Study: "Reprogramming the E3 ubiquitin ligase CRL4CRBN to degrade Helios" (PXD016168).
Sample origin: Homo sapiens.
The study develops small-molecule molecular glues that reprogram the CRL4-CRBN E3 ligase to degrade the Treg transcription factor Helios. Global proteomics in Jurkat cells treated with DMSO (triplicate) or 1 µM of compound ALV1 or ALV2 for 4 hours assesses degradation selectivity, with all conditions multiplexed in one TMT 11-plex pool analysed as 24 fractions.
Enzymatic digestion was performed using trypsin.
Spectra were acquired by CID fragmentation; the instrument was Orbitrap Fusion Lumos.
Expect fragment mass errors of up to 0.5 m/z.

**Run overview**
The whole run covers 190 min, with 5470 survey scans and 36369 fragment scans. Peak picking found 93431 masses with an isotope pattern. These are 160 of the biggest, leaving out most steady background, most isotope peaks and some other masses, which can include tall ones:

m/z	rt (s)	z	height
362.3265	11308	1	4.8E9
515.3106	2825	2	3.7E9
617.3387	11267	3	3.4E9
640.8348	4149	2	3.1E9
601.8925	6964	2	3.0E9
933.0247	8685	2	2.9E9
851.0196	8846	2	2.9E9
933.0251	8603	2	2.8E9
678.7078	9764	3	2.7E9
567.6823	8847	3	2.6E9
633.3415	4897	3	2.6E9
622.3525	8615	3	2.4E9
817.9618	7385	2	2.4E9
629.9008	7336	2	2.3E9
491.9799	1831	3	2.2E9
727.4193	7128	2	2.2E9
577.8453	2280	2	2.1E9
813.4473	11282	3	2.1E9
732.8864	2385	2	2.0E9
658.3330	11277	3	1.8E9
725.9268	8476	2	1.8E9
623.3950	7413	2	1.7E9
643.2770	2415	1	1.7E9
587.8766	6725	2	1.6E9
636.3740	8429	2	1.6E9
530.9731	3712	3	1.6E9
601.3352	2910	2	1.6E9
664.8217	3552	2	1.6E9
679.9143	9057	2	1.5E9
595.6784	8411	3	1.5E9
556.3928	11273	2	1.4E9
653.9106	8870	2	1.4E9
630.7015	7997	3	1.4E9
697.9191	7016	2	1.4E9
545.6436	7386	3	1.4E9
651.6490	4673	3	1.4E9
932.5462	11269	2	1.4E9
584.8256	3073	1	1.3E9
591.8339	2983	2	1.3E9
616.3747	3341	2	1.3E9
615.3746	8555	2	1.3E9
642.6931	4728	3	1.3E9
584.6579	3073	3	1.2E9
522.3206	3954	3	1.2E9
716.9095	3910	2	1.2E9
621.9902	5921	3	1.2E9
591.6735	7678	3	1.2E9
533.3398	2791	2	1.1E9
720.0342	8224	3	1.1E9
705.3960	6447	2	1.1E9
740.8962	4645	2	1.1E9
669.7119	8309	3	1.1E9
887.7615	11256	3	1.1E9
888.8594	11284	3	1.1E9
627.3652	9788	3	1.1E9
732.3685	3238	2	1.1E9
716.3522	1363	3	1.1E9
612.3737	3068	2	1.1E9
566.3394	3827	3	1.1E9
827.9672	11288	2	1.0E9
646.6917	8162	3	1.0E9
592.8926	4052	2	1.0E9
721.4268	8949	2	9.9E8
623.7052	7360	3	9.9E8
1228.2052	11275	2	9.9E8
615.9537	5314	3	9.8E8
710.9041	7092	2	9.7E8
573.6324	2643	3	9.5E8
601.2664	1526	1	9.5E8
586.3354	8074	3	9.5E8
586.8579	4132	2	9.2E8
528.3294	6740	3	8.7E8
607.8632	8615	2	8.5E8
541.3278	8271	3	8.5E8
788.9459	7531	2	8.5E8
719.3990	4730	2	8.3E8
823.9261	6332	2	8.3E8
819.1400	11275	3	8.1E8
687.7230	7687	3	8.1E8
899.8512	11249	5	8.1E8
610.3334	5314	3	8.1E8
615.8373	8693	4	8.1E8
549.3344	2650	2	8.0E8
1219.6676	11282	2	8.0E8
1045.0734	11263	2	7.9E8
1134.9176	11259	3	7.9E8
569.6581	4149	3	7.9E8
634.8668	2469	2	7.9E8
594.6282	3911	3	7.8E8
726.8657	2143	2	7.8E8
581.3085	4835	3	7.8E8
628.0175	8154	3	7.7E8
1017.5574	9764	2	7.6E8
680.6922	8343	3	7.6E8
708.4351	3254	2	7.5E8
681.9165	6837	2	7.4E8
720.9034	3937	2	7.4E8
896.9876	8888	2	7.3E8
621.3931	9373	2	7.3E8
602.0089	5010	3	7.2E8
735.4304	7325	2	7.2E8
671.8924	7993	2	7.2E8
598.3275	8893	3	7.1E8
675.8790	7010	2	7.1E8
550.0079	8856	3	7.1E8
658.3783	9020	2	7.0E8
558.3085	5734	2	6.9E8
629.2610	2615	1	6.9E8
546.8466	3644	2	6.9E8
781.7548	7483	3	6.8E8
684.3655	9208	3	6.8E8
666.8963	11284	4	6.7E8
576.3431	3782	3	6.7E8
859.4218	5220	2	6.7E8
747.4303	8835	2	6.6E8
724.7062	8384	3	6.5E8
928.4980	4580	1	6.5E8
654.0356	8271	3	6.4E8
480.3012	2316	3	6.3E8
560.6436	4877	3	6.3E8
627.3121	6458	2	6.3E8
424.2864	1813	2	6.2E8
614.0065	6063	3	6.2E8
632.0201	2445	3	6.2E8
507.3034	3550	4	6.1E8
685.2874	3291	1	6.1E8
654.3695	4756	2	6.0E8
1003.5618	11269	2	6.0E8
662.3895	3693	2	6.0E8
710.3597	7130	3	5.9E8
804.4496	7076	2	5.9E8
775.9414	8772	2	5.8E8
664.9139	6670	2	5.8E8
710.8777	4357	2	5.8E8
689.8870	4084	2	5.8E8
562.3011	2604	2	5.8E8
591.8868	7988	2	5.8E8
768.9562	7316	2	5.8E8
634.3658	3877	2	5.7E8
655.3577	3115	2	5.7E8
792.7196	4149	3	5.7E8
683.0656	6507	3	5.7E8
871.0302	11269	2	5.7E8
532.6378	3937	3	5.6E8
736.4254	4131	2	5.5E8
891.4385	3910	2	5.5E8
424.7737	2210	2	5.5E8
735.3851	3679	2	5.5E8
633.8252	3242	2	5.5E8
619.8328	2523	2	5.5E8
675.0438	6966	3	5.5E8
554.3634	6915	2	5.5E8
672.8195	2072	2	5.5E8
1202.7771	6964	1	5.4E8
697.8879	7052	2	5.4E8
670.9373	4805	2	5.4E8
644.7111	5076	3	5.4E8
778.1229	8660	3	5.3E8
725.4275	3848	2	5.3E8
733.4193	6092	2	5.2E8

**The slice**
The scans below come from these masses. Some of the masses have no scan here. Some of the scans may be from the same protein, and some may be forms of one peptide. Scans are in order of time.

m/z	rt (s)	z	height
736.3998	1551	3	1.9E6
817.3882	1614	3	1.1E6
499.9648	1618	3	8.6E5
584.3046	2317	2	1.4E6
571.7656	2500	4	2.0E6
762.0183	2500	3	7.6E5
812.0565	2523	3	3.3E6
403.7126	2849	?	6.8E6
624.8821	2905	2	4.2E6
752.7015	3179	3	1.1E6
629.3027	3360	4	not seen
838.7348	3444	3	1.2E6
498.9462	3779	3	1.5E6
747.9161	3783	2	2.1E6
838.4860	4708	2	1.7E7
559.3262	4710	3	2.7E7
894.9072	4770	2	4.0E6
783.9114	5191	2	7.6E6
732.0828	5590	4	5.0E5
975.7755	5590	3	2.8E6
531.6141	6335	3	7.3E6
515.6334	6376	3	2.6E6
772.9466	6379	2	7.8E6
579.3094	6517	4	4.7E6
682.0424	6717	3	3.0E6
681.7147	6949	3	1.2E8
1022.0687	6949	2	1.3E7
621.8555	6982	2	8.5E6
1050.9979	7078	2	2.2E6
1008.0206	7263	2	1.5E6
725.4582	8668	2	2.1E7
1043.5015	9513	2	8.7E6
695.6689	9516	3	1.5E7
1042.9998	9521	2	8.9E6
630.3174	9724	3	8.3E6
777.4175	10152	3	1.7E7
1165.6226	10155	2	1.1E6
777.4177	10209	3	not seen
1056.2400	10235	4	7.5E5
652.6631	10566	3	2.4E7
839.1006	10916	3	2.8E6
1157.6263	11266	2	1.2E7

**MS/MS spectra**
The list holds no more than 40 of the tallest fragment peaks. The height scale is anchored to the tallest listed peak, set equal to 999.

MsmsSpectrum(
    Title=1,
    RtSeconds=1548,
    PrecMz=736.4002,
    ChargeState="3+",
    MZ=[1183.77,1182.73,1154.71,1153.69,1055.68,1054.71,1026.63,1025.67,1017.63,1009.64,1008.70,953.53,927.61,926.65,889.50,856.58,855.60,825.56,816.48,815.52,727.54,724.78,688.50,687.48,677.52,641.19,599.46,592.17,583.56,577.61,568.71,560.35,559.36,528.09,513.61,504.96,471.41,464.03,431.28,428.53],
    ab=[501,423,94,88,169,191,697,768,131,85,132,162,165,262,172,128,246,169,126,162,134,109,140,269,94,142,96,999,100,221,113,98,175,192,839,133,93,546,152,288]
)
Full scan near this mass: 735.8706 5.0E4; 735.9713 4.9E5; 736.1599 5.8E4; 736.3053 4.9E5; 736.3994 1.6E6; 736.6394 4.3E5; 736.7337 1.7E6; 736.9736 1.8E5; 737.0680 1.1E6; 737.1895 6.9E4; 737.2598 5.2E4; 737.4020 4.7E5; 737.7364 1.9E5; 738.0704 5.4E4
Labelled peaks: 431.28 [y3+], 559.36 [y4+], 687.48 [y5+], 815.52 [y6+], 1025.67 [y8+], 513.61 [y8++], 1153.69 [y9+], 577.61 [y9++], 471.41 [b2+], 599.46 [b3+], 727.54 [b4+], 855.60 [b5+], 926.65 [b6+], 464.03 [b6++], 1054.71 [b7+], 1182.73 [b8+], 592.17 [b8++], 688.50 [y5+ isotope], 856.58 [b5+ isotope], 927.61 [b6+ isotope]
Top hit: [TMT6plex]-LQQQQAQQPLQQQQQR
Certainty: 99%

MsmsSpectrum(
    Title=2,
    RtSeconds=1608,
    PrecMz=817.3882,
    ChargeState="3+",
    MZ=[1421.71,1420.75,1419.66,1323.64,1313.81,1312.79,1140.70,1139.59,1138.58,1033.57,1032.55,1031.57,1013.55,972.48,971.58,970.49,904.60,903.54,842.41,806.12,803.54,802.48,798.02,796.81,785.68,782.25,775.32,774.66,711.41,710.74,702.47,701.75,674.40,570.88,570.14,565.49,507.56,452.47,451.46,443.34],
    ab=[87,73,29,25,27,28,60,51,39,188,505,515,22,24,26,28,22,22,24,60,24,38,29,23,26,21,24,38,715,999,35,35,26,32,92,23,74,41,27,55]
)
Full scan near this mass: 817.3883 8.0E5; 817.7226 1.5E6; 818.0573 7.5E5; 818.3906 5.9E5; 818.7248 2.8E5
Labelled peaks: 842.41 [y8+], 970.49 [y10+], 1138.58 [y12+], 570.14 [y12++], 1419.66 [y15+], 710.74 [y15++], 774.66 [y16++], 674.40 [b4+], 802.48 [b5+], 903.54 [b6+], 1031.57 [b7+], 1312.79 [b10+], 1013.55 [b7-H2O+], 803.54 [b5+ isotope], 1313.81 [b10+ isotope]
Top hit: [TMT6plex]-VSEEQTQPPSPAGAGM[Oxidation]STAM[Oxidation]GR
Certainty: 90%

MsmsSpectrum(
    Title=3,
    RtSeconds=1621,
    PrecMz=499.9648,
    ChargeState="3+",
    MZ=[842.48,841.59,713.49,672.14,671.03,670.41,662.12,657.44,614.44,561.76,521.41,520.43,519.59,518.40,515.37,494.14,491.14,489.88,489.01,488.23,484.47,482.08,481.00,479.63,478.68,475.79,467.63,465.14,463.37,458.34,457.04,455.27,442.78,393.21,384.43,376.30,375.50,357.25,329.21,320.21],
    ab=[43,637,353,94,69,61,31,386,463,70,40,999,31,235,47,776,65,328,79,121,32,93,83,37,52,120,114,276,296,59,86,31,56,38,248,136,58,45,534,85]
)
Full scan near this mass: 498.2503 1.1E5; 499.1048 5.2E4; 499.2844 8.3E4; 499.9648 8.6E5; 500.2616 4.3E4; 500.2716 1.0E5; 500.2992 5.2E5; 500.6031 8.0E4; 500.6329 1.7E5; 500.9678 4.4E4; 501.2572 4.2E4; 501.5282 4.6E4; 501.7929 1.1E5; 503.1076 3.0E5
Labelled peaks: 376.30 [y1+], 463.37 [y2+], 520.43 [y3+], 657.44 [y4+], 393.21 [y5++], 442.78 [y6++], 458.34 [b2+], 515.37 [b3+], 614.44 [b4+], 713.49 [b5+], 357.25 [b5++], 841.59 [b6+], 489.88 [b7++], 518.40 [b8++], 561.76 [b9++], 384.43 [y5-H2O++], 481.00 [b7-H2O++], 329.21 [b1+ or y4++], 494.14 [precursor-H2O+++], 521.41 [y3+ isotope], 842.48 [b6+ isotope]
Top hit: [TMT6plex]-VEGVVQHGSK[TMT6plex]
Certainty: 99%

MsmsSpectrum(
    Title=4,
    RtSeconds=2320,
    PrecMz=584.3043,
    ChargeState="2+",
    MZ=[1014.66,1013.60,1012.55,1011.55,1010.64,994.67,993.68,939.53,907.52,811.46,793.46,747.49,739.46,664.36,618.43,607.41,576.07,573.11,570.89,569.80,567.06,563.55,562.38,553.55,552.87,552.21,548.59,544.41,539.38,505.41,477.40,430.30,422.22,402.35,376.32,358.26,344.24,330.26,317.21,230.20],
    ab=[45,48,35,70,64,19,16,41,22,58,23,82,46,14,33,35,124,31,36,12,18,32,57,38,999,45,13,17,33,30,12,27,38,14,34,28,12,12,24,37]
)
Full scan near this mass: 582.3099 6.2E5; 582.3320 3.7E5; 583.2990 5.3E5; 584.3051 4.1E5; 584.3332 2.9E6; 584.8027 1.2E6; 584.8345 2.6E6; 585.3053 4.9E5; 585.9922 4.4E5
Labelled peaks: 376.32 [y3+], 358.26 [y3-H2O+]
Top hit: [TMT6plex]-M[Oxidation]NTLSSNR
Certainty: 65%

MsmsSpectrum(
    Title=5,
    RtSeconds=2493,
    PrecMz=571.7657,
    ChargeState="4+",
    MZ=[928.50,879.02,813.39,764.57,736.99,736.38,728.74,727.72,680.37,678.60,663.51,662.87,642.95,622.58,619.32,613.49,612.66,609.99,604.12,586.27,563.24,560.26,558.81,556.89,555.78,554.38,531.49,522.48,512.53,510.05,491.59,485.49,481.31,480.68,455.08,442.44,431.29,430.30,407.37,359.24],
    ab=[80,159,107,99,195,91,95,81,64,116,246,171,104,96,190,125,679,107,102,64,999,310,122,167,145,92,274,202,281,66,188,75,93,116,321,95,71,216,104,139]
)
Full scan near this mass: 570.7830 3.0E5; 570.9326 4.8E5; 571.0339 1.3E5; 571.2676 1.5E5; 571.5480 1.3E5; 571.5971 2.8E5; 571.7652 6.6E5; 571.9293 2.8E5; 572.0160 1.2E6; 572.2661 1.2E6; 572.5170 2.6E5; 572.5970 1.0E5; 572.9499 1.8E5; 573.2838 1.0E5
Labelled peaks: 359.24 [y3+], 430.30 [y4+], 455.08 [y9++], 512.53 [y10++], 612.66 [y12++], 662.87 [y13++], 736.38 [y14++], 491.59 [y14+++], 813.39 [b7+], 407.37 [b7++], 480.68 [b8++], 531.49 [b9++], 642.95 [b18+++], 431.29 [y4+ isotope]
Top hit: C[Carbamidomethyl]HDGTIEFTSIDAHNGVAPSR
Certainty: 90%

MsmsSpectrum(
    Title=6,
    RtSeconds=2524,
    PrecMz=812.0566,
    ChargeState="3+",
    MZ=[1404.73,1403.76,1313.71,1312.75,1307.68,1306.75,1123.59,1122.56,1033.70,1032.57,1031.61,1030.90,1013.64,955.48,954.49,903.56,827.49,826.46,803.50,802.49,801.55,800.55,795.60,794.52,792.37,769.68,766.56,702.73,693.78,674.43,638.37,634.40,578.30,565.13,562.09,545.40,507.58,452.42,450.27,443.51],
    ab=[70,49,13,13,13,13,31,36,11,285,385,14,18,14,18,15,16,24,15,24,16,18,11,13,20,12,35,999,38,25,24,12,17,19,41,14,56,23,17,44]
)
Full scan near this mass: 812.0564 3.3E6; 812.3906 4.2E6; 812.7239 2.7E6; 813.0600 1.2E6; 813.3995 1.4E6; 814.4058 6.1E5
Relative to scan 2, this peptide measures about 15.99 Da lighter. Recurring here: that scan's b4+, b5+, b6+, b7+ and b10+. Moved by the same mass, divided by the ion's charge: that scan's y8+ to 826.46, y12+ to 1122.56, y12++ to 562.09, y15+ to 1403.76, y15++ to 702.73.
Labelled peaks: 638.37 [y6+], 826.46 [y8+], 1122.56 [y12+], 562.09 [y12++], 1403.76 [y15+], 702.73 [y15++], 766.56 [y16++], 545.40 [b3+], 674.43 [b4+], 802.49 [b5+], 903.56 [b6+], 452.42 [b6++], 1031.61 [b7+], 1312.75 [b10+], 803.50 [b5+ isotope], 827.49 [y8+ isotope], 1032.57 [b7+ isotope], 1123.59 [y12+ isotope], 1313.71 [b10+ isotope]
Top hit: [TMT6plex]-VSEEQTQPPSPAGAGMSTAM[Oxidation]GR
Certainty: 95%

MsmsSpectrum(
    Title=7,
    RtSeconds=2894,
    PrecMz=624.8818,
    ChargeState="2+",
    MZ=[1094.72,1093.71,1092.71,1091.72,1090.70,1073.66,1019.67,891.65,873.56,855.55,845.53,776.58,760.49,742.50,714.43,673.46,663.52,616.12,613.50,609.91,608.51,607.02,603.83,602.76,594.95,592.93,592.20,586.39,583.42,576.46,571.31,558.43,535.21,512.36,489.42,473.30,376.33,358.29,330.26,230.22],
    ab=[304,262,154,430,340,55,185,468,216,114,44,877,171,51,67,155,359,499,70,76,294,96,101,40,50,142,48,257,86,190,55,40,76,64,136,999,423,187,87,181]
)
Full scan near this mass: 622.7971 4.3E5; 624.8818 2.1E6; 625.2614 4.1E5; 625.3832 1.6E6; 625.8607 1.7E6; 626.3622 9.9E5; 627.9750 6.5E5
Labelled peaks: 376.33 [y1+], 489.42 [y2+], 576.46 [y3+], 663.52 [y4+], 776.58 [y5+], 891.65 [y6+], 358.29 [b1+], 473.30 [b2+], 586.39 [b3+], 673.46 [b4+], 760.49 [b5+], 873.56 [b6+], 742.50 [b5-H2O+], 855.55 [b6-H2O+], 330.26 [a1+], 845.53 [a6+], 616.12 [precursor-H2O++]
Top hit: [TMT6plex]-QDLSSIK[TMT6plex]
Certainty: 99%

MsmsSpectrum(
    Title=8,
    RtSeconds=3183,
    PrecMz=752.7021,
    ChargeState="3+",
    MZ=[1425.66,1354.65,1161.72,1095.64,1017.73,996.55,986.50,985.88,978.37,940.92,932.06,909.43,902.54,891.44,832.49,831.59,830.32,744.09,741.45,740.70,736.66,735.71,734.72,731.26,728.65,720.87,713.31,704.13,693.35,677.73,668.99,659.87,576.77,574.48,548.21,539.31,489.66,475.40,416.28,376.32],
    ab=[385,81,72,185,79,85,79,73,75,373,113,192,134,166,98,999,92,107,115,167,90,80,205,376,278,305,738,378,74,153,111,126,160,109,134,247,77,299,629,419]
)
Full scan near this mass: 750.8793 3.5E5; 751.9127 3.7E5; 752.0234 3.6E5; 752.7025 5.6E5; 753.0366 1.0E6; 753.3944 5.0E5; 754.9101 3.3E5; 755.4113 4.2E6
Labelled peaks: 376.32 [y1+], 475.40 [y2+], 574.48 [y3+], 831.59 [y5+], 416.28 [y5++], 902.54 [y6+], 1017.73 [y7+], 1161.72 [y9+], 693.35 [b4+], 909.43 [b6+], 996.55 [b7+], 1095.64 [b8+], 548.21 [b8++], 576.77 [b9++], 1354.65 [b11+], 677.73 [b11++], 1425.66 [b12+], 713.31 [b12++], 940.92 [b16++], 978.37 [b7-H2O+], 539.31 [b8-H2O++], 668.99 [b11-H2O++], 932.06 [b16-H2O++], 891.44 [b6-H2O+ or b15++], 832.49 [y5+ isotope]
Top hit: [TMT6plex]-DM[Oxidation]NSSESVGSDAPC[Carbamidomethyl]VVK[TMT6plex]
Certainty: 99%

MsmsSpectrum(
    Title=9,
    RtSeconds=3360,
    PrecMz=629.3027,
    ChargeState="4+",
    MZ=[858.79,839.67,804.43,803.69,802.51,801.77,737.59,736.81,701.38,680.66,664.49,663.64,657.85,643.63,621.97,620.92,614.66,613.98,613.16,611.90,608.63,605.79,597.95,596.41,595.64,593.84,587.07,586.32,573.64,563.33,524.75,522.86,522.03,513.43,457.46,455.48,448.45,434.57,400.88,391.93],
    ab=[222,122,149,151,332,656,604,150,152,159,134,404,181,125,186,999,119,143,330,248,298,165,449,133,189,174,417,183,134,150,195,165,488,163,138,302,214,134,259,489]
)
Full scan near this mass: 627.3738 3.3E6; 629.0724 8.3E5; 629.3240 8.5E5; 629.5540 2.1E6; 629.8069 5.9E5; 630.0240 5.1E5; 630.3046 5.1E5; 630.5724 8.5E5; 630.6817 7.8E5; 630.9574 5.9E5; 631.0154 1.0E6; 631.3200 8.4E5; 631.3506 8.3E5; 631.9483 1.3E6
Labelled peaks: 586.32 [y6+], 701.38 [y7+], 455.48 [y9++], 613.16 [y12++], 801.77 [y15++], 400.88 [b5++], 457.46 [b6++], 522.03 [b7++], 663.64 [y13++ or y19+++], 736.81 [y14++ or b11-H2O++]
Top hit: [TMT6plex]-C[Carbamidomethyl]HDGTIEFTSIDAHN[Deamidated]GVAPSR
Certainty: 45%

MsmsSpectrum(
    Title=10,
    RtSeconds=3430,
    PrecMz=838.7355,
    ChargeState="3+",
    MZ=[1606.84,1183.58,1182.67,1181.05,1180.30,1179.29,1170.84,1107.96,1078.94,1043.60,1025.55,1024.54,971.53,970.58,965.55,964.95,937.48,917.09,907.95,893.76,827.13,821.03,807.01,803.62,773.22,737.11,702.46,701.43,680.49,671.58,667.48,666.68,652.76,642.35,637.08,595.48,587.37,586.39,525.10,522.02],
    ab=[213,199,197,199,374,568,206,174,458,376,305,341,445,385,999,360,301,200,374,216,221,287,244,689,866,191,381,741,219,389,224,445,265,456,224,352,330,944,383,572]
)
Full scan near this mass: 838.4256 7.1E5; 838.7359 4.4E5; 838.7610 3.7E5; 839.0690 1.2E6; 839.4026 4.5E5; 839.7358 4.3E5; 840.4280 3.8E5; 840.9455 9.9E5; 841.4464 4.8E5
Labelled peaks: 586.39 [y6+], 701.43 [y7+], 1024.54 [y10+], 642.35 [b3+], 522.02 [b7++], 595.48 [b8++], 803.62 [b12++], 964.95 [b15++], 1078.94 [b18++], 1170.84 [b20++], 637.08 [b9-H2O++], 680.49 [b10-H2O++], 737.11 [y14++ or b11-H2O++], 587.37 [y6+ isotope], 702.46 [y7+ isotope]
Top hit: [TMT6plex]-C[Carbamidomethyl]HDGTIEFTSIDAHN[Deamidated]GVAPSR
Certainty: 90%

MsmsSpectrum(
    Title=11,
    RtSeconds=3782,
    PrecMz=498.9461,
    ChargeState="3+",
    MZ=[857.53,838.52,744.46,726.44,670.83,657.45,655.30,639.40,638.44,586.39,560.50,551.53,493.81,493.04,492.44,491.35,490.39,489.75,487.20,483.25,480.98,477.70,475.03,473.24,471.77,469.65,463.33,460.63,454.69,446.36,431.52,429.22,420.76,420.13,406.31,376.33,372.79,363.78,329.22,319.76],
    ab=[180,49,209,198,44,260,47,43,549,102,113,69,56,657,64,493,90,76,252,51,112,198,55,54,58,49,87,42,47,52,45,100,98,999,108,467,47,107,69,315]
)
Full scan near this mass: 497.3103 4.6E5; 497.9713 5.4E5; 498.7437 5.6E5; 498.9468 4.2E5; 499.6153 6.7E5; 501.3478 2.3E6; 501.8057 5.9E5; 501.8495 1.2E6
Labelled peaks: 376.33 [y1+], 491.35 [y2+], 638.44 [y3+], 319.76 [y3++], 838.52 [y5+], 420.13 [y5++], 586.39 [b3+], 657.45 [b4+], 329.22 [b4++], 744.46 [b5+], 372.79 [b5++], 857.53 [b6+], 429.22 [b6++], 560.50 [b8++], 446.36 [y6-H2O++], 726.44 [b5-H2O+], 363.78 [b5-H2O++], 493.04 [precursor-H2O+++], 492.44 [y2+ isotope]
Top hit: [TMT6plex]-ENIASLM[Oxidation]DK[TMT6plex]
Certainty: 99%

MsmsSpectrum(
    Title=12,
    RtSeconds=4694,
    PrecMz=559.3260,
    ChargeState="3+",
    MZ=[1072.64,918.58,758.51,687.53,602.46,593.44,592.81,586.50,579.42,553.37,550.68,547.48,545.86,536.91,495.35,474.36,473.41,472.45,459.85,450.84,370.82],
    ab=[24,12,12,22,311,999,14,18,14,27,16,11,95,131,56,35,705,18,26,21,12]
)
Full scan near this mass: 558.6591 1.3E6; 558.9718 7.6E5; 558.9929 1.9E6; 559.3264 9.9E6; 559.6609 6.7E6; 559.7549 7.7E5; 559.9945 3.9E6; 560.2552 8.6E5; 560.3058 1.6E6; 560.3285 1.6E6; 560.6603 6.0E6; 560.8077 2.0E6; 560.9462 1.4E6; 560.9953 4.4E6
Labelled peaks: 473.41 [y2+], 586.50 [y3+], 687.53 [y4+], 918.58 [b8+], 459.85 [b8++], 495.35 [b9++], 545.86 [b10++], 602.46 [b11++], 450.84 [b8-H2O++], 1072.64 [b10-H2O+], 536.91 [b10-H2O++], 593.44 [b11-H2O++], 553.37 [precursor-H2O+++], 474.36 [y2+ isotope]
Top hit: [TMT6plex]-GTGSADSIATLPK[TMT6plex]
Certainty: 90%

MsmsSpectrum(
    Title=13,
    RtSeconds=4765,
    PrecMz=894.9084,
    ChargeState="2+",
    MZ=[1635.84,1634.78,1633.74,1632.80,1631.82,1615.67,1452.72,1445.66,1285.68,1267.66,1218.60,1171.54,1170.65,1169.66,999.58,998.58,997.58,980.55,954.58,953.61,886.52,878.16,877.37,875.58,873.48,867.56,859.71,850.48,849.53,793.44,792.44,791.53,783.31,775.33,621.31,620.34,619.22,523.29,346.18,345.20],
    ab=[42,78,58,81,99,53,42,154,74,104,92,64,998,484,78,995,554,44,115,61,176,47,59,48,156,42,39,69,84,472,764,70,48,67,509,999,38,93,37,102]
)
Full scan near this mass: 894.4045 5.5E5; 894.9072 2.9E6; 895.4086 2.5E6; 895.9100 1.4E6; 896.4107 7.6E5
Labelled peaks: none made
Top hit: unassigned

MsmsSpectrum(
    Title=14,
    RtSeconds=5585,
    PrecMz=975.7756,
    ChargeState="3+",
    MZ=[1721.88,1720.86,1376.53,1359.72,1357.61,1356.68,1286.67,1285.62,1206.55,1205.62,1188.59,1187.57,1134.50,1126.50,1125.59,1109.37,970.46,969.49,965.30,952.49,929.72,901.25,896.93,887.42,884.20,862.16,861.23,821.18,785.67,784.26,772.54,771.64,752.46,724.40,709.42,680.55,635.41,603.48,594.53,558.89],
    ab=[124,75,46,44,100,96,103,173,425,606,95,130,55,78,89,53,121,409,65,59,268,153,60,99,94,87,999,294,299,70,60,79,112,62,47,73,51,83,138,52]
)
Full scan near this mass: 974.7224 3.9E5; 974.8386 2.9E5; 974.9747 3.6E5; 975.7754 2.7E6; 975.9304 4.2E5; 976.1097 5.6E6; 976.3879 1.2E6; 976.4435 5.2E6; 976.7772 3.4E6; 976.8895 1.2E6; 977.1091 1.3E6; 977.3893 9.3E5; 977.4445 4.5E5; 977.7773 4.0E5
Labelled peaks: 709.42 [y5+], 969.49 [y7+], 1125.59 [y9+], 1285.62 [y10+], 1356.68 [y11+], 784.26 [y13++], 1720.86 [y15+], 861.23 [y15++], 635.41 [b3+], 887.42 [b5+], 1134.50 [b7+], 1205.62 [b8+], 603.48 [b8++], 1359.72 [b10+], 680.55 [b10++], 785.67 [b12++], 821.18 [b13++], 901.25 [b14++], 929.72 [b15++], 1109.37 [b18++], 952.49 [y7-NH3+], 1187.57 [b8-H2O+], 594.53 [b8-H2O++], 970.46 [y7+ isotope], 1126.50 [y9+ isotope], 1206.55 [b8+ isotope], 1286.67 [y10+ isotope], 1357.61 [y11+ isotope]
Top hit: [TMT6plex]-NQYHDC[Carbamidomethyl]SAPGPLAC[Carbamidomethyl]GVPYTC[Carbamidomethyl]C[Carbamidomethyl]IR
Certainty: 99%

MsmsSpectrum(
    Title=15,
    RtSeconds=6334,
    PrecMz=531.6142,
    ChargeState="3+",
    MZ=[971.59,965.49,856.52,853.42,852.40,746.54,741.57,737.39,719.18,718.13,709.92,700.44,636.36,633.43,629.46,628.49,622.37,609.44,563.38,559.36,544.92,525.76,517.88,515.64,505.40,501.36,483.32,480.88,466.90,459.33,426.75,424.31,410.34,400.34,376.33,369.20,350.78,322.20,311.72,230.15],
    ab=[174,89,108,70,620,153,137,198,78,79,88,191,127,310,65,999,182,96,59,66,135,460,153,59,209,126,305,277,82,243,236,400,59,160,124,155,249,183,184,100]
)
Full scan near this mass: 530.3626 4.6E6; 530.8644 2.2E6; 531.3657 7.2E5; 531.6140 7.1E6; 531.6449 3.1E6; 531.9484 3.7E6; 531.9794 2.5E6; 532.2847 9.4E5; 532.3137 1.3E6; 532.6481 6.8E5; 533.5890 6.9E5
Labelled peaks: 322.20 [y2+], 459.33 [y3+], 230.15 [y3++], 622.37 [y4+], 311.72 [y4++], 737.39 [y5+], 369.20 [y5++], 852.40 [y6+], 426.75 [y6++], 965.49 [y7+], 483.32 [y7++], 400.34 [b2+], 628.49 [b4+], 741.57 [b5+], 856.52 [b6+], 971.59 [b7+], 636.36 [b9++], 709.92 [b10++], 501.36 [a3+], 525.76 [precursor-H2O+++], 629.46 [b4+ isotope], 853.42 [y6+ isotope]
Top hit: [TMT6plex]-GLEVIN[Deamidated]DYHFR
Certainty: 99%

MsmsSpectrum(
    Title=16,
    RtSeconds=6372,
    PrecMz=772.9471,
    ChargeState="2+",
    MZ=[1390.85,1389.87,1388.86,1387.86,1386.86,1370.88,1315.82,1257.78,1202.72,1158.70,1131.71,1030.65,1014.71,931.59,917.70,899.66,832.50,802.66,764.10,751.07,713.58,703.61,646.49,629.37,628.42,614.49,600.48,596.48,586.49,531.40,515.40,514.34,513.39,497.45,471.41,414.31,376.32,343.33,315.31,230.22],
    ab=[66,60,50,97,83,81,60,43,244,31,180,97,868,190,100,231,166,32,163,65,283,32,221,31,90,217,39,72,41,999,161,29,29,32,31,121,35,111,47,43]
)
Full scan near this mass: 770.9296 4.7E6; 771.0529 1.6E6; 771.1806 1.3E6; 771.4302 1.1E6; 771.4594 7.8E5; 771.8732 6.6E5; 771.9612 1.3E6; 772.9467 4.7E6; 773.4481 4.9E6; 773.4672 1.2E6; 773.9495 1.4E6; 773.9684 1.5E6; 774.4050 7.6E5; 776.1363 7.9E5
Labelled peaks: 531.40 [y5+], 646.49 [y6+], 832.50 [y8+], 931.59 [y9+], 1030.65 [y10+], 1131.71 [y11+], 1202.72 [y12+], 343.33 [b1+], 414.31 [b2+], 515.40 [b3+], 614.49 [b4+], 713.58 [b5+], 899.66 [b7+], 1014.71 [b8+], 1158.70 [b10+], 1257.78 [b11+], 1370.88 [b12+], 513.39 [y5-H2O+], 628.42 [y6-H2O+], 497.45 [b3-H2O+], 596.48 [b4-H2O+], 315.31 [a1+], 586.49 [a4+], 764.10 [precursor-H2O++]
Top hit: [TMT6plex]-LATVVGEN[Deamidated]GSVLR
Certainty: 99%

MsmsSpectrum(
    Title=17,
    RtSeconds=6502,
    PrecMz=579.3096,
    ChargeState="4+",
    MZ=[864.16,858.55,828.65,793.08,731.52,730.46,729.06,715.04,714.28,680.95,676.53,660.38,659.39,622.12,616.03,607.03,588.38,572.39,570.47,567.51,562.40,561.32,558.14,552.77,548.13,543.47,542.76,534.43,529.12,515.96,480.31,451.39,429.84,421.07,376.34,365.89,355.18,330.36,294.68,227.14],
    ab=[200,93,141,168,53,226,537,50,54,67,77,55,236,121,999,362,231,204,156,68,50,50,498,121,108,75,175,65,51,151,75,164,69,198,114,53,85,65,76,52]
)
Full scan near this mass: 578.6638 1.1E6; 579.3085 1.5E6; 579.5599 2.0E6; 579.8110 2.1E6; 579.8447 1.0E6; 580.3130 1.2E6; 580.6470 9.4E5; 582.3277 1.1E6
Labelled peaks: 451.39 [y3+], 588.38 [y4+], 294.68 [y4++], 659.39 [y5+], 330.36 [y5++], 730.46 [y6+], 365.89 [y6++], 858.55 [y7+], 429.84 [y7++], 542.76 [y9++], 480.31 [b6++], 515.96 [b7++], 572.39 [b8++], 616.03 [b9++], 729.06 [b11++], 793.08 [b12++], 828.65 [b13++], 864.16 [b14++], 622.12 [b15+++], 607.03 [b9-H2O++], 660.38 [y5+ isotope]
Top hit: [TMT6plex]-RFPEAEALSPEQAAHYLR
Certainty: 99%

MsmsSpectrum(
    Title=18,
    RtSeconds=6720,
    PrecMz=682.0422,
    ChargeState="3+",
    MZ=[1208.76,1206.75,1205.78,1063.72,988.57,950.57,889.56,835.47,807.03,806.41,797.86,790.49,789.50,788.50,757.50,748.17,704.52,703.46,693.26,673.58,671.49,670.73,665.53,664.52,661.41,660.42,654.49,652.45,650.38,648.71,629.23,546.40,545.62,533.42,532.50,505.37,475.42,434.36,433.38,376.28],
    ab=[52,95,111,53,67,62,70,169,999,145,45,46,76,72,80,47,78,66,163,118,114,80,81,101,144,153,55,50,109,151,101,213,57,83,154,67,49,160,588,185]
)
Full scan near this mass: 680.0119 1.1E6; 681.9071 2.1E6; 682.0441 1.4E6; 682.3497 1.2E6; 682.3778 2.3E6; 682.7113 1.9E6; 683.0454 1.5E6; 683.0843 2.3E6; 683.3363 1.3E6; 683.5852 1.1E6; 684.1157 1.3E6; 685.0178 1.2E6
Labelled peaks: 376.28 [y1+], 433.38 [y2+], 532.50 [y3+], 660.42 [y4+], 889.56 [y7+], 693.26 [b12++], 671.49 [b5-H2O+], 629.23 [y10++ or b10++], 434.36 [y2+ isotope]
Top hit: [TMT6plex]-VSAN[Deamidated]SVYGFTGAQVGK[TMT6plex]
Certainty: 35%
Lower-ranked matches: [TMT6plex]-VSANSVYGFTGAQ[Deamidated]VGK[TMT6plex] (15%)
The peaks do not settle the modification site.

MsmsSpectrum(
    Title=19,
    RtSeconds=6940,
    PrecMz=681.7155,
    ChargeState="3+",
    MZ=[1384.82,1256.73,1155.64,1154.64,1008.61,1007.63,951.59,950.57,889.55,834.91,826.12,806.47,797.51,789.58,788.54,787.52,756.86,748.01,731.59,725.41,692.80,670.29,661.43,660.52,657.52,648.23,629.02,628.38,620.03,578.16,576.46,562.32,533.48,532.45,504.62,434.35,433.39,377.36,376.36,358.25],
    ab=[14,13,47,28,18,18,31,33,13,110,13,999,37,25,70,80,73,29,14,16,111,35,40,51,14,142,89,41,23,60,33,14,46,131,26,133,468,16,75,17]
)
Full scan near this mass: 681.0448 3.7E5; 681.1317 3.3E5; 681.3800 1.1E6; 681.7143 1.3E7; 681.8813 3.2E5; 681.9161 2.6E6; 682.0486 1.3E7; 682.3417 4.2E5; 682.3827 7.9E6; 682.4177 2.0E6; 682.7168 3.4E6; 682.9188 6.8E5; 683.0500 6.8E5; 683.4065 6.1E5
Labelled peaks: 376.36 [y1+], 433.39 [y2+], 532.45 [y3+], 660.52 [y4+], 1256.73 [y10+], 629.02 [y10++], 787.52 [b6+], 950.57 [b7+], 1007.63 [b8+], 504.62 [b8++], 1154.64 [b9+], 578.16 [b9++], 628.38 [b10++], 692.80 [b12++], 834.91 [b15++], 648.23 [b11-H2O++], 377.36 [y1+ isotope], 434.35 [y2+ isotope], 533.48 [y3+ isotope]
Top hit: [TMT6plex]-VSANSVYGFTGAQVGK[TMT6plex]
Certainty: 99%

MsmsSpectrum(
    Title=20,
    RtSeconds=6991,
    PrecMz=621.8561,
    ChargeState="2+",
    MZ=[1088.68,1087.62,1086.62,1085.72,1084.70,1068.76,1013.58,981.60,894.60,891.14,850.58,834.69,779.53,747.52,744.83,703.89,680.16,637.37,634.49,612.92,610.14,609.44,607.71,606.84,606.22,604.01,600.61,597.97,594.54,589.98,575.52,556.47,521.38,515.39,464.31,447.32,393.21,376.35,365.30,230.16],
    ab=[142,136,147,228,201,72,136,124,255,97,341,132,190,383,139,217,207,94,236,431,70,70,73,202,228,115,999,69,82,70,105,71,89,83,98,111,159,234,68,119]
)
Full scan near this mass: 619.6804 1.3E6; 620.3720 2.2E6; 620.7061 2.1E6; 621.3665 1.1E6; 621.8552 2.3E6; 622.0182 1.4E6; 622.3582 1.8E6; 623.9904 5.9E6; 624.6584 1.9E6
Labelled peaks: 609.44 [y5+], 779.53 [y7+], 850.58 [y8+], 393.21 [b1+], 464.31 [b2+], 521.38 [b3+], 634.49 [b4+], 747.52 [b5+], 894.60 [b6+], 981.60 [b7+], 1068.76 [b8+], 447.32 [b2-NH3+], 365.30 [a1+], 612.92 [precursor-H2O++]
Top hit: [TMT6plex]-YAGLLFSSR
Certainty: 99%

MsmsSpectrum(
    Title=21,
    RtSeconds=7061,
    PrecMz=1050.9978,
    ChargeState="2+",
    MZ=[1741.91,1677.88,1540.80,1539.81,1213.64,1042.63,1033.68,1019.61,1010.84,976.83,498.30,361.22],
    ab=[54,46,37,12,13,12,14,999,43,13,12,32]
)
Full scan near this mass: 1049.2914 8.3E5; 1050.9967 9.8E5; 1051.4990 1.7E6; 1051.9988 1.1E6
Labelled peaks: 361.22 [y3+], 1019.61 [b7-NH3+], 1540.80 [a12+]
Top hit: [TMT6plex]-GM[Oxidation]QPTEFFQSLGGDGER
Certainty: 60%

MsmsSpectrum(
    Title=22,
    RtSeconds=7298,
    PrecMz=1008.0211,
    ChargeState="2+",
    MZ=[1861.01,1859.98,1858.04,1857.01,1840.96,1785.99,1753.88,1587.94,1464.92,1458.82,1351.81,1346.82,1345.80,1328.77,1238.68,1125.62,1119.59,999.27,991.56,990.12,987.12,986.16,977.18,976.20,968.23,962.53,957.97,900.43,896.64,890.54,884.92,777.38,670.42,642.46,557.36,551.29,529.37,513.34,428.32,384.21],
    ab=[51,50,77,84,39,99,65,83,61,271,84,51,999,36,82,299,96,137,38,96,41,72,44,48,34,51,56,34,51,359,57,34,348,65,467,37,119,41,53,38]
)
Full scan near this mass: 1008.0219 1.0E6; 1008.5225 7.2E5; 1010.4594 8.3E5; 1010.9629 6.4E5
Labelled peaks: 551.29 [y4+], 777.38 [y6+], 890.54 [y7+], 1119.59 [y9+], 1345.80 [y11+], 1458.82 [y12+], 1587.94 [y13+], 428.32 [b2+], 557.36 [b3+], 670.42 [b4+], 896.64 [b6+], 1125.62 [b8+], 1238.68 [b9+], 1351.81 [b10+], 1464.92 [b11+], 1753.88 [b13+], 1840.96 [b14+], 1328.77 [y11-NH3+], 529.37 [a3+], 642.46 [a4+], 999.27 [precursor-H2O++], 1346.82 [y11+ isotope]
Top hit: [TMT6plex]-PTEIPENDILLC[Carbamidomethyl]ESR
Certainty: 99%

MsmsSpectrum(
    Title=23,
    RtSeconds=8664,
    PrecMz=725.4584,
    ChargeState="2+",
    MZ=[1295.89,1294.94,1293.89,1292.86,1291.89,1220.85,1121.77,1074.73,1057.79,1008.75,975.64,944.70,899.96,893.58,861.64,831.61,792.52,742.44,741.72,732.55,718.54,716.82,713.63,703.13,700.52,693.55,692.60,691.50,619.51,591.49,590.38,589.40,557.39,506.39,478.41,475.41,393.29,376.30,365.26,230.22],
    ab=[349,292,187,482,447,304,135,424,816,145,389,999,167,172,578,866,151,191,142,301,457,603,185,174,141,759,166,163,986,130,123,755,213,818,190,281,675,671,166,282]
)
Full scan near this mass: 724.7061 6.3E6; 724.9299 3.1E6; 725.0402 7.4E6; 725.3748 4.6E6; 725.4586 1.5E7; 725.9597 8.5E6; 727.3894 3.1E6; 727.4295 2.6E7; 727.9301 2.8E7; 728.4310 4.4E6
Labelled peaks: 376.30 [y1+], 475.41 [y2+], 589.40 [y3+], 718.54 [y4+], 831.61 [y5+], 944.70 [y6+], 1057.79 [y7+], 393.29 [b1+], 506.39 [b2+], 619.51 [b3+], 732.55 [b4+], 861.64 [b5+], 975.64 [b6+], 1074.73 [b7+], 700.52 [y4-H2O+], 365.26 [a1+], 478.41 [a2+], 591.49 [a3+], 716.82 [precursor-H2O++], 590.38 [y3+ isotope]
Top hit: [TMT6plex]-YILLENVK[TMT6plex]
Certainty: 99%

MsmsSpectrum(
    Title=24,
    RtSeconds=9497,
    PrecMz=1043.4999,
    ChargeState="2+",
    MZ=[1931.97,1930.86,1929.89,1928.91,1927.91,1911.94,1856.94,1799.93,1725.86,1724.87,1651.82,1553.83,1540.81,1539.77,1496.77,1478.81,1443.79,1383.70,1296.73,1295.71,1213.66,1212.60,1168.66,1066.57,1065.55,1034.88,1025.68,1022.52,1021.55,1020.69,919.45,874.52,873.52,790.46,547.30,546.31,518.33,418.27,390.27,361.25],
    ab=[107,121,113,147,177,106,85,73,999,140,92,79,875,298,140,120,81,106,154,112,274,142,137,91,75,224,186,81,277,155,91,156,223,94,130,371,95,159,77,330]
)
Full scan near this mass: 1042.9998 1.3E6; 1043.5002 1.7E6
Labelled peaks: 361.25 [y3+], 790.46 [y8+], 919.45 [y9+], 1066.57 [y10+], 1213.66 [y11+], 1443.79 [y13+], 1540.81 [y14+], 1799.93 [y16+], 418.27 [b2+], 546.31 [b3+], 873.52 [b6+], 1020.69 [b7+], 1296.73 [b9+], 1383.70 [b10+], 1496.77 [b11+], 1553.83 [b12+], 1725.86 [b14+], 1911.94 [b16+], 1651.82 [y15-NH3+], 1478.81 [b11-H2O+], 390.27 [a2+], 518.33 [a3+], 1034.88 [precursor-H2O++], 547.30 [b3+ isotope], 874.52 [b6+ isotope]
Top hit: [TMT6plex]-GMQPTEFFQ[Deamidated]SLGGDGER
Certainty: 80%
Lower-ranked matches: [TMT6plex]-GMQ[Deamidated]PTEFFQSLGGDGER (10%)

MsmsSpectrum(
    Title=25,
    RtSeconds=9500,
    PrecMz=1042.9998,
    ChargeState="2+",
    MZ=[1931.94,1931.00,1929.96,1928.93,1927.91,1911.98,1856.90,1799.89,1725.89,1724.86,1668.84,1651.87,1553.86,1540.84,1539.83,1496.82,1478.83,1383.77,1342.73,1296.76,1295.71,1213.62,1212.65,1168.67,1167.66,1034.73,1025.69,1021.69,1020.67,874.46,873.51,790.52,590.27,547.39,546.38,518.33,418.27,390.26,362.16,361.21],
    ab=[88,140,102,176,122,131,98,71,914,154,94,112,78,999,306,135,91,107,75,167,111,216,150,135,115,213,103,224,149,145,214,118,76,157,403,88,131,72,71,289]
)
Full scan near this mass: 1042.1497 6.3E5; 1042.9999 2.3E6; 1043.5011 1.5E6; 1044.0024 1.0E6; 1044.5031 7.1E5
Labelled peaks: 361.21 [y3+], 590.27 [y6+], 790.52 [y8+], 1212.65 [y11+], 1539.83 [y14+], 418.27 [b2+], 546.38 [b3+], 873.51 [b6+], 1020.67 [b7+], 1167.66 [b8+], 1295.71 [b9+], 1724.86 [b14+], 1478.83 [b11-NH3+], 390.26 [a2+], 518.33 [a3+], 362.16 [y3+ isotope], 547.39 [b3+ isotope], 874.46 [b6+ isotope]
Top hit: [TMT6plex]-GMQPTEFFQSLGGDGER
Certainty: 99%

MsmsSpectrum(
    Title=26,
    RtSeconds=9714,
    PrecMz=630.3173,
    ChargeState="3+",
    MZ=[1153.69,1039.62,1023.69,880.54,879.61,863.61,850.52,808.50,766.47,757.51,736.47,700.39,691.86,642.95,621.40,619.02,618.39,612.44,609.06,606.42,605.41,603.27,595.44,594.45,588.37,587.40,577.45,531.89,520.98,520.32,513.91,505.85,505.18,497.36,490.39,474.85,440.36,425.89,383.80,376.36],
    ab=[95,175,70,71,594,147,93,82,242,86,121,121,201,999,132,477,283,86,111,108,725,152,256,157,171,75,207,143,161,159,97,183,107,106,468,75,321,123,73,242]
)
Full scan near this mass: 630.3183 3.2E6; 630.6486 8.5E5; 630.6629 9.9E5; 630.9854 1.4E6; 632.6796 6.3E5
Labelled peaks: 376.36 [y1+], 605.41 [y3+], 736.47 [y4+], 850.52 [y5+], 425.89 [y5++], 505.85 [y6++], 766.47 [b4+], 383.80 [b4++], 879.61 [b5+], 440.36 [b5++], 1039.62 [b6+], 520.32 [b6++], 1153.69 [b7+], 577.45 [b7++], 642.95 [b8++], 757.51 [b10++], 587.40 [y3-H2O+], 588.37 [y3-NH3+], 490.39 [y2+ or b2+], 700.39 [y9++ or b9++], 606.42 [y3+ isotope], 880.54 [b5+ isotope]
Top hit: [TMT6plex]-LM[Oxidation]EFLC[Carbamidomethyl]NMDNK[TMT6plex]
Certainty: 99%

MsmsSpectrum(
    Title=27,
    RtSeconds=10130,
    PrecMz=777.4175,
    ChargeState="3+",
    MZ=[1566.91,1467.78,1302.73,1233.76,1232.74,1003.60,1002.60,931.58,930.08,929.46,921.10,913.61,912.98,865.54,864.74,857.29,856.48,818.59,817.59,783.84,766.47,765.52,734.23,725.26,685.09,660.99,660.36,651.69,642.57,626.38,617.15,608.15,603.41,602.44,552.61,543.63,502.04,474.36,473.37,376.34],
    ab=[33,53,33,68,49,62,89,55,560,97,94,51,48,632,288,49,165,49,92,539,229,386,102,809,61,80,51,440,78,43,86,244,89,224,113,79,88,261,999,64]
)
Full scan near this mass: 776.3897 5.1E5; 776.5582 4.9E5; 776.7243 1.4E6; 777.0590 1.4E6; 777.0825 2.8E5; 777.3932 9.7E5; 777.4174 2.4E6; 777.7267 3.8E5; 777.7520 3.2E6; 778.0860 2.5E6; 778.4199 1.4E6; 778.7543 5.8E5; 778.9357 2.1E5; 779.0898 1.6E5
Labelled peaks: 376.34 [y1+], 473.37 [y2+], 602.44 [y3+], 765.52 [y4+], 817.59 [b5+], 931.58 [b6+], 1002.60 [b7+], 502.04 [b7++], 552.61 [b8++], 1232.74 [b9+], 617.15 [b9++], 660.36 [b10++], 734.23 [b11++], 783.84 [b12++], 929.46 [b14++], 913.61 [b6-H2O+], 608.15 [b9-H2O++], 1302.73 [b10-NH3+], 651.69 [b10-H2O++], 725.26 [b11-H2O++], 864.74 [y5+ or b13++], 474.36 [y2+ isotope], 603.41 [y3+ isotope], 766.47 [y4+ isotope], 818.59 [b5+ isotope], 1003.60 [b7+ isotope]
Top hit: [TMT6plex]-EVM[Oxidation]VLNATESFVYEPK[TMT6plex]
Certainty: 99%

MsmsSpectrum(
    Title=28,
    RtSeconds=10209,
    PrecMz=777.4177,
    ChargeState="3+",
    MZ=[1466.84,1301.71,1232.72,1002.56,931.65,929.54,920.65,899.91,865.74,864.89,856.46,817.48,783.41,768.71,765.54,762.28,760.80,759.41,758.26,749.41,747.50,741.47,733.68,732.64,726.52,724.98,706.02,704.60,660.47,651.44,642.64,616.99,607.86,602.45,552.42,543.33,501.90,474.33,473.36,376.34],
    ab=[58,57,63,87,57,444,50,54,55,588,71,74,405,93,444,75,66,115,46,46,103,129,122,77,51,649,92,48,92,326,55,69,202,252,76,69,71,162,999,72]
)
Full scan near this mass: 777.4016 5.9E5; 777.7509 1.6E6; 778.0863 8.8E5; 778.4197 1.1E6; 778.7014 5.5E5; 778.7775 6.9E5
The same precursor as scan 27. Shared peaks include scan 27's b9++, b10++, b12++, b14++, y1+, y2+, y3+ and y4+.
Labelled peaks: 376.34 [y1+], 473.36 [y2+], 602.45 [y3+], 765.54 [y4+], 704.60 [b4+], 817.48 [b5+], 931.65 [b6+], 1002.56 [b7+], 501.90 [b7++], 552.42 [b8++], 1232.72 [b9+], 616.99 [b9++], 660.47 [b10++], 1466.84 [b11+], 733.68 [b11++], 783.41 [b12++], 864.89 [b13++], 929.54 [b14++], 747.50 [y4-H2O+], 543.33 [b8-H2O++], 607.86 [b9-H2O++], 1301.71 [b10-H2O+], 651.44 [b10-H2O++], 724.98 [b11-H2O++], 920.65 [b14-H2O++], 474.33 [y2+ isotope]
Top hit: [TMT6plex]-EVM[Oxidation]VLNATESFVYEPK[TMT6plex]
Certainty: 99%

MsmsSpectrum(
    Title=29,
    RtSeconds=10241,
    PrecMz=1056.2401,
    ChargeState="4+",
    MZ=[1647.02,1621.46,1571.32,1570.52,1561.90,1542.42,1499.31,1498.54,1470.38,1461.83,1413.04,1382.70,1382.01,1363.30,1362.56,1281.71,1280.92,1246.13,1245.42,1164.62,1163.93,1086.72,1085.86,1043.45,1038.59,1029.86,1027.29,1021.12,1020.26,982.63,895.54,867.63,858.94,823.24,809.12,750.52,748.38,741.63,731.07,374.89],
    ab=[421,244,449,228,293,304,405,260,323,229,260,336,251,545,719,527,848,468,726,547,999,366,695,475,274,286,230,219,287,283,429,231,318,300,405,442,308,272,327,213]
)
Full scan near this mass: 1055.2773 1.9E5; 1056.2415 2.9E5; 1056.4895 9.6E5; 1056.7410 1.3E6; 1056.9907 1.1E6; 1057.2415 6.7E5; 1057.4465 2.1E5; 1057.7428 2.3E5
Labelled peaks: 823.24 [y7+], 1363.30 [y12+], 809.12 [y14++], 1020.26 [y18++], 1085.86 [y19++], 1163.93 [y21++], 1245.42 [y22++], 1280.92 [y23++], 1362.56 [y24++], 1413.04 [y25++], 1498.54 [y27++], 1570.52 [y29++], 1246.13 [y34+++], 748.38 [b5+], 374.89 [b5++], 895.54 [b6+], 982.63 [b7+], 1027.29 [b18++], 1382.01 [b24++], 1561.90 [y29-NH3++]
Top hit: [TMT6plex]-LSGNM[Oxidation]FSTGSGNTYAYGVMDSGYRPNLSPEEAYDLGR
Certainty: 90%

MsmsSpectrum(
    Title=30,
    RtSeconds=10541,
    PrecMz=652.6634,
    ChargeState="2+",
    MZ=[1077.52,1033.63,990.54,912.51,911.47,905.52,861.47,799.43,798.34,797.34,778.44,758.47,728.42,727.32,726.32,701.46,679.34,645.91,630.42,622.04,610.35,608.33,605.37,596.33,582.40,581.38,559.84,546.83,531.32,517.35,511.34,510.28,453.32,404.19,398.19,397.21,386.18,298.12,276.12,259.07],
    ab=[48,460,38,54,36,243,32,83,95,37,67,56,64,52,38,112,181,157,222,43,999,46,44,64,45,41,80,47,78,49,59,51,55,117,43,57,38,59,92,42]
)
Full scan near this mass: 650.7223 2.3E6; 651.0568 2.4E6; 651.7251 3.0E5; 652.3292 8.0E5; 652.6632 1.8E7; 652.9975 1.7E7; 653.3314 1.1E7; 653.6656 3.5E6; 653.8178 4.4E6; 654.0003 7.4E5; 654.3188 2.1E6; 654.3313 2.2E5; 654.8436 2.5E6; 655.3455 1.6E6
Labelled peaks: none made
Top hit: none found

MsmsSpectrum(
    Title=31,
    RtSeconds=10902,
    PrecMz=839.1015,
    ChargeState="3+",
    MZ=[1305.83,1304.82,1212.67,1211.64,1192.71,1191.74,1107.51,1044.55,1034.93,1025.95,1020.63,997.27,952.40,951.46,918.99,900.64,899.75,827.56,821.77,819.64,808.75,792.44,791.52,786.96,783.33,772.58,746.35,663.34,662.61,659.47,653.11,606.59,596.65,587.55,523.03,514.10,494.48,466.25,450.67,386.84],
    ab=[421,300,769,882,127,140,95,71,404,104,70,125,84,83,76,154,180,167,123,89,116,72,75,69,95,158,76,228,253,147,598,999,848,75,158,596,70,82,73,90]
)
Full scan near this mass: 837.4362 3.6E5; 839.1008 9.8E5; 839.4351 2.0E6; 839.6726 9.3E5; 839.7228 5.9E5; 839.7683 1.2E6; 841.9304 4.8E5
Labelled peaks: 466.25 [y3+], 791.52 [y6+], 951.46 [y7+], 1211.64 [y9+], 606.59 [y9++], 808.75 [y13++], 659.47 [b5+], 772.58 [b6+], 386.84 [b6++], 494.48 [b8++], 1044.55 [b9+], 523.03 [b9++], 1191.74 [b10+], 596.65 [b10++], 1304.82 [b11+], 653.11 [b11++], 783.33 [b13++], 1025.95 [b17++], 1107.51 [b18++], 587.55 [b10-H2O++], 662.61 [y5+ or y10++], 1192.71 [b10+ isotope], 1212.67 [y9+ isotope]
Top hit: [TMT6plex]-SVATALQSGFLPYC[Carbamidomethyl]EPVYQR
Certainty: 99%

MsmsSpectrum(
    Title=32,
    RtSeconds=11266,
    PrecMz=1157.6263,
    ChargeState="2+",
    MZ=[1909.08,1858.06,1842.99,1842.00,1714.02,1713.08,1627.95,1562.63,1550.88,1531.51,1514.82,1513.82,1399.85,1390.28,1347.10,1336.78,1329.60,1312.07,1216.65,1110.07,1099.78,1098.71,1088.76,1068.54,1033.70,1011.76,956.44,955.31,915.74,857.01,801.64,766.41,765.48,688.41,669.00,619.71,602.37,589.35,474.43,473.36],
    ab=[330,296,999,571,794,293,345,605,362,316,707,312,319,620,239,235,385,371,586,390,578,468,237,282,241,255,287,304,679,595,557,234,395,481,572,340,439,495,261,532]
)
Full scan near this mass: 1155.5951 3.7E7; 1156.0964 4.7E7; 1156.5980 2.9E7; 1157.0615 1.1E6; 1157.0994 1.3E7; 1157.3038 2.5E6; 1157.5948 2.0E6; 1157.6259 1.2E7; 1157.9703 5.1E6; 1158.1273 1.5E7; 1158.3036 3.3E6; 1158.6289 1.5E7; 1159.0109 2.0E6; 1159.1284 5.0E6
Compared with scan 27, this peptide measures about 15.99 Da lighter. Shared peaks include that scan's y2+, y3+ and y4+. Shifted by that mass: scan 27's b5+ to 801.64, b6+ to 915.74, b9+ to 1216.65.
Labelled peaks: 473.36 [y2+], 602.37 [y3+], 765.48 [y4+], 1011.76 [y6+], 1098.71 [y7+], 1399.85 [y10+], 1513.82 [y11+], 589.35 [b3+], 688.41 [b4+], 801.64 [b5+], 915.74 [b6+], 1216.65 [b9+], 1713.08 [b13+], 1842.00 [b14+], 766.41 [y4+ isotope]
Top hit: [TMT6plex]-EVMVLNATESFVYEPK[TMT6plex]
Certainty: 99%

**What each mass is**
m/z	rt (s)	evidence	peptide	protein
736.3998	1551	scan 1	[TMT6plex]-LQQQQAQQPLQQQQQR	INTS7
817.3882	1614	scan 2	[TMT6plex]-VSEEQTQPPSPAGAGM[Oxidation]STAM[Oxidation]GR	IFI16
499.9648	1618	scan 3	[TMT6plex]-VEGVVQHGSK[TMT6plex]	INTS7
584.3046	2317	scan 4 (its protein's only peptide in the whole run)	[TMT6plex]-M[Oxidation]NTLSSNR (uncertain)	TESK2, if the peptide is right (rests on one peptide)
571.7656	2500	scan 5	C[Carbamidomethyl]HDGTIEFTSIDAHNGVAPSR	VRK1
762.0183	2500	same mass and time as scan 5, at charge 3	C[Carbamidomethyl]HDGTIEFTSIDAHNGVAPSR	VRK1
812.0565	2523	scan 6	[TMT6plex]-VSEEQTQPPSPAGAGMSTAM[Oxidation]GR	IFI16
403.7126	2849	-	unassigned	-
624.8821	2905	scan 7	[TMT6plex]-QDLSSIK[TMT6plex]	ERCC6L
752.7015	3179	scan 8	[TMT6plex]-DM[Oxidation]NSSESVGSDAPC[Carbamidomethyl]VVK[TMT6plex]	VRK1
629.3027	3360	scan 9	[TMT6plex]-C[Carbamidomethyl]HDGTIEFTSIDAHN[Deamidated]GVAPSR (only a guess)	VRK1, if the peptide is right
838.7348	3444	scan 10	[TMT6plex]-C[Carbamidomethyl]HDGTIEFTSIDAHN[Deamidated]GVAPSR	VRK1
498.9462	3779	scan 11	[TMT6plex]-ENIASLM[Oxidation]DK[TMT6plex]	VRK1
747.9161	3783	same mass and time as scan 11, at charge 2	[TMT6plex]-ENIASLM[Oxidation]DK[TMT6plex]	VRK1
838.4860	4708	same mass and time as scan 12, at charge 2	[TMT6plex]-GTGSADSIATLPK[TMT6plex]	ERCC6L
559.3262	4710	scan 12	[TMT6plex]-GTGSADSIATLPK[TMT6plex]	ERCC6L
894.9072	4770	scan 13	unassigned	-
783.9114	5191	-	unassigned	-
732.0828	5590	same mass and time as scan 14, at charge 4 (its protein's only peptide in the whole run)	[TMT6plex]-NQYHDC[Carbamidomethyl]SAPGPLAC[Carbamidomethyl]GVPYTC[Carbamidomethyl]C[Carbamidomethyl]IR	TSPAN15 (rests on one peptide)
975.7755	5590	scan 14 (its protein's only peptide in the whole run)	[TMT6plex]-NQYHDC[Carbamidomethyl]SAPGPLAC[Carbamidomethyl]GVPYTC[Carbamidomethyl]C[Carbamidomethyl]IR	TSPAN15 (rests on one peptide)
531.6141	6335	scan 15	[TMT6plex]-GLEVIN[Deamidated]DYHFR	IFI16 (or a close relative)
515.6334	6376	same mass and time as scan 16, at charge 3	[TMT6plex]-LATVVGEN[Deamidated]GSVLR	INCENP
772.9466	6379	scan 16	[TMT6plex]-LATVVGEN[Deamidated]GSVLR	INCENP
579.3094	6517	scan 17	[TMT6plex]-RFPEAEALSPEQAAHYLR	ERCC6L
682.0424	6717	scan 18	[TMT6plex]-VSAN[Deamidated]SVYGFTGAQVGK[TMT6plex] (only a guess)	POLD1, if the peptide is right
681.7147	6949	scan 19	[TMT6plex]-VSANSVYGFTGAQVGK[TMT6plex]	POLD1
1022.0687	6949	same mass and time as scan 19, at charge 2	[TMT6plex]-VSANSVYGFTGAQVGK[TMT6plex]	POLD1
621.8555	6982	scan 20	[TMT6plex]-YAGLLFSSR	POLD1
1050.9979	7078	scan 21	[TMT6plex]-GM[Oxidation]QPTEFFQSLGGDGER (uncertain)	PSMB8, if the peptide is right
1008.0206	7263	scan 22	[TMT6plex]-PTEIPENDILLC[Carbamidomethyl]ESR	PBRM1
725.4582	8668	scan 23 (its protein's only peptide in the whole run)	[TMT6plex]-YILLENVK[TMT6plex]	TRDMT1 (rests on one peptide)
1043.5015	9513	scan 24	[TMT6plex]-GMQPTEFFQ[Deamidated]SLGGDGER (uncertain)	PSMB8
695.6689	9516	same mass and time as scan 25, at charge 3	[TMT6plex]-GMQPTEFFQSLGGDGER	PSMB8
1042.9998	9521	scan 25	[TMT6plex]-GMQPTEFFQSLGGDGER	PSMB8
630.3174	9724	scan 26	[TMT6plex]-LM[Oxidation]EFLC[Carbamidomethyl]NMDNK[TMT6plex]	INCENP
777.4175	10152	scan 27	[TMT6plex]-EVM[Oxidation]VLNATESFVYEPK[TMT6plex]	IFI16
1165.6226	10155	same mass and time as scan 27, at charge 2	[TMT6plex]-EVM[Oxidation]VLNATESFVYEPK[TMT6plex]	IFI16
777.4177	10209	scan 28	[TMT6plex]-EVM[Oxidation]VLNATESFVYEPK[TMT6plex]	IFI16
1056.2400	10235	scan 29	[TMT6plex]-LSGNM[Oxidation]FSTGSGNTYAYGVMDSGYRPNLSPEEAYDLGR	PSMB8
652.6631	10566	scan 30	unassigned	-
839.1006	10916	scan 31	[TMT6plex]-SVATALQSGFLPYC[Carbamidomethyl]EPVYQR	TNPO1 (or a close relative)
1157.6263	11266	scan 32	[TMT6plex]-EVMVLNATESFVYEPK[TMT6plex]	IFI16

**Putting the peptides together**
- Scans 1 and 3: 2 peptides of Integrator complex subunit 7 (INTS7, Q9NVH2). These scans cover residues 831-840 and 941-956 of its 962 residues.
- Scans 2, 6, 15, 27, 28 and 32: 3 peptides of Gamma-interferon-inducible protein 16 (IFI16, Q16666). These scans cover residues 13-23, 144-165 and 579-594 of its 785 residues. 1 of the peptides could also come from a close relative.
- Scans 5, 8, 10 and 11: 3 peptides of Serine/threonine-protein kinase VRK1 (VRK1, Q99986). These scans cover residues 55-71, 220-240 and 280-288 of its 396 residues. Scan 9 may belong here too.
- Scans 7, 12 and 17: 3 peptides of DNA excision repair protein ERCC-6-like (ERCC6L, Q2NKX8). These scans cover residues 6-23, 787-793 and 804-816 of its 1250 residues.
- Scans 16 and 26: 2 peptides of Inner centromere protein (INCENP, Q9NQS7). These scans cover residues 19-29 and 110-122 of its 918 residues.
- Scans 19 and 20: 2 peptides of DNA polymerase delta catalytic subunit (POLD1, P28340). These scans cover residues 695-710 and 809-817 of its 1107 residues. Scan 18 may belong here too.
- Scans 24, 25 and 29: 2 peptides of Proteasome subunit beta type-8 (PSMB8, P28062). These scans cover residues 47-63 and 193-229 of its 276 residues. Scan 21 may belong here too.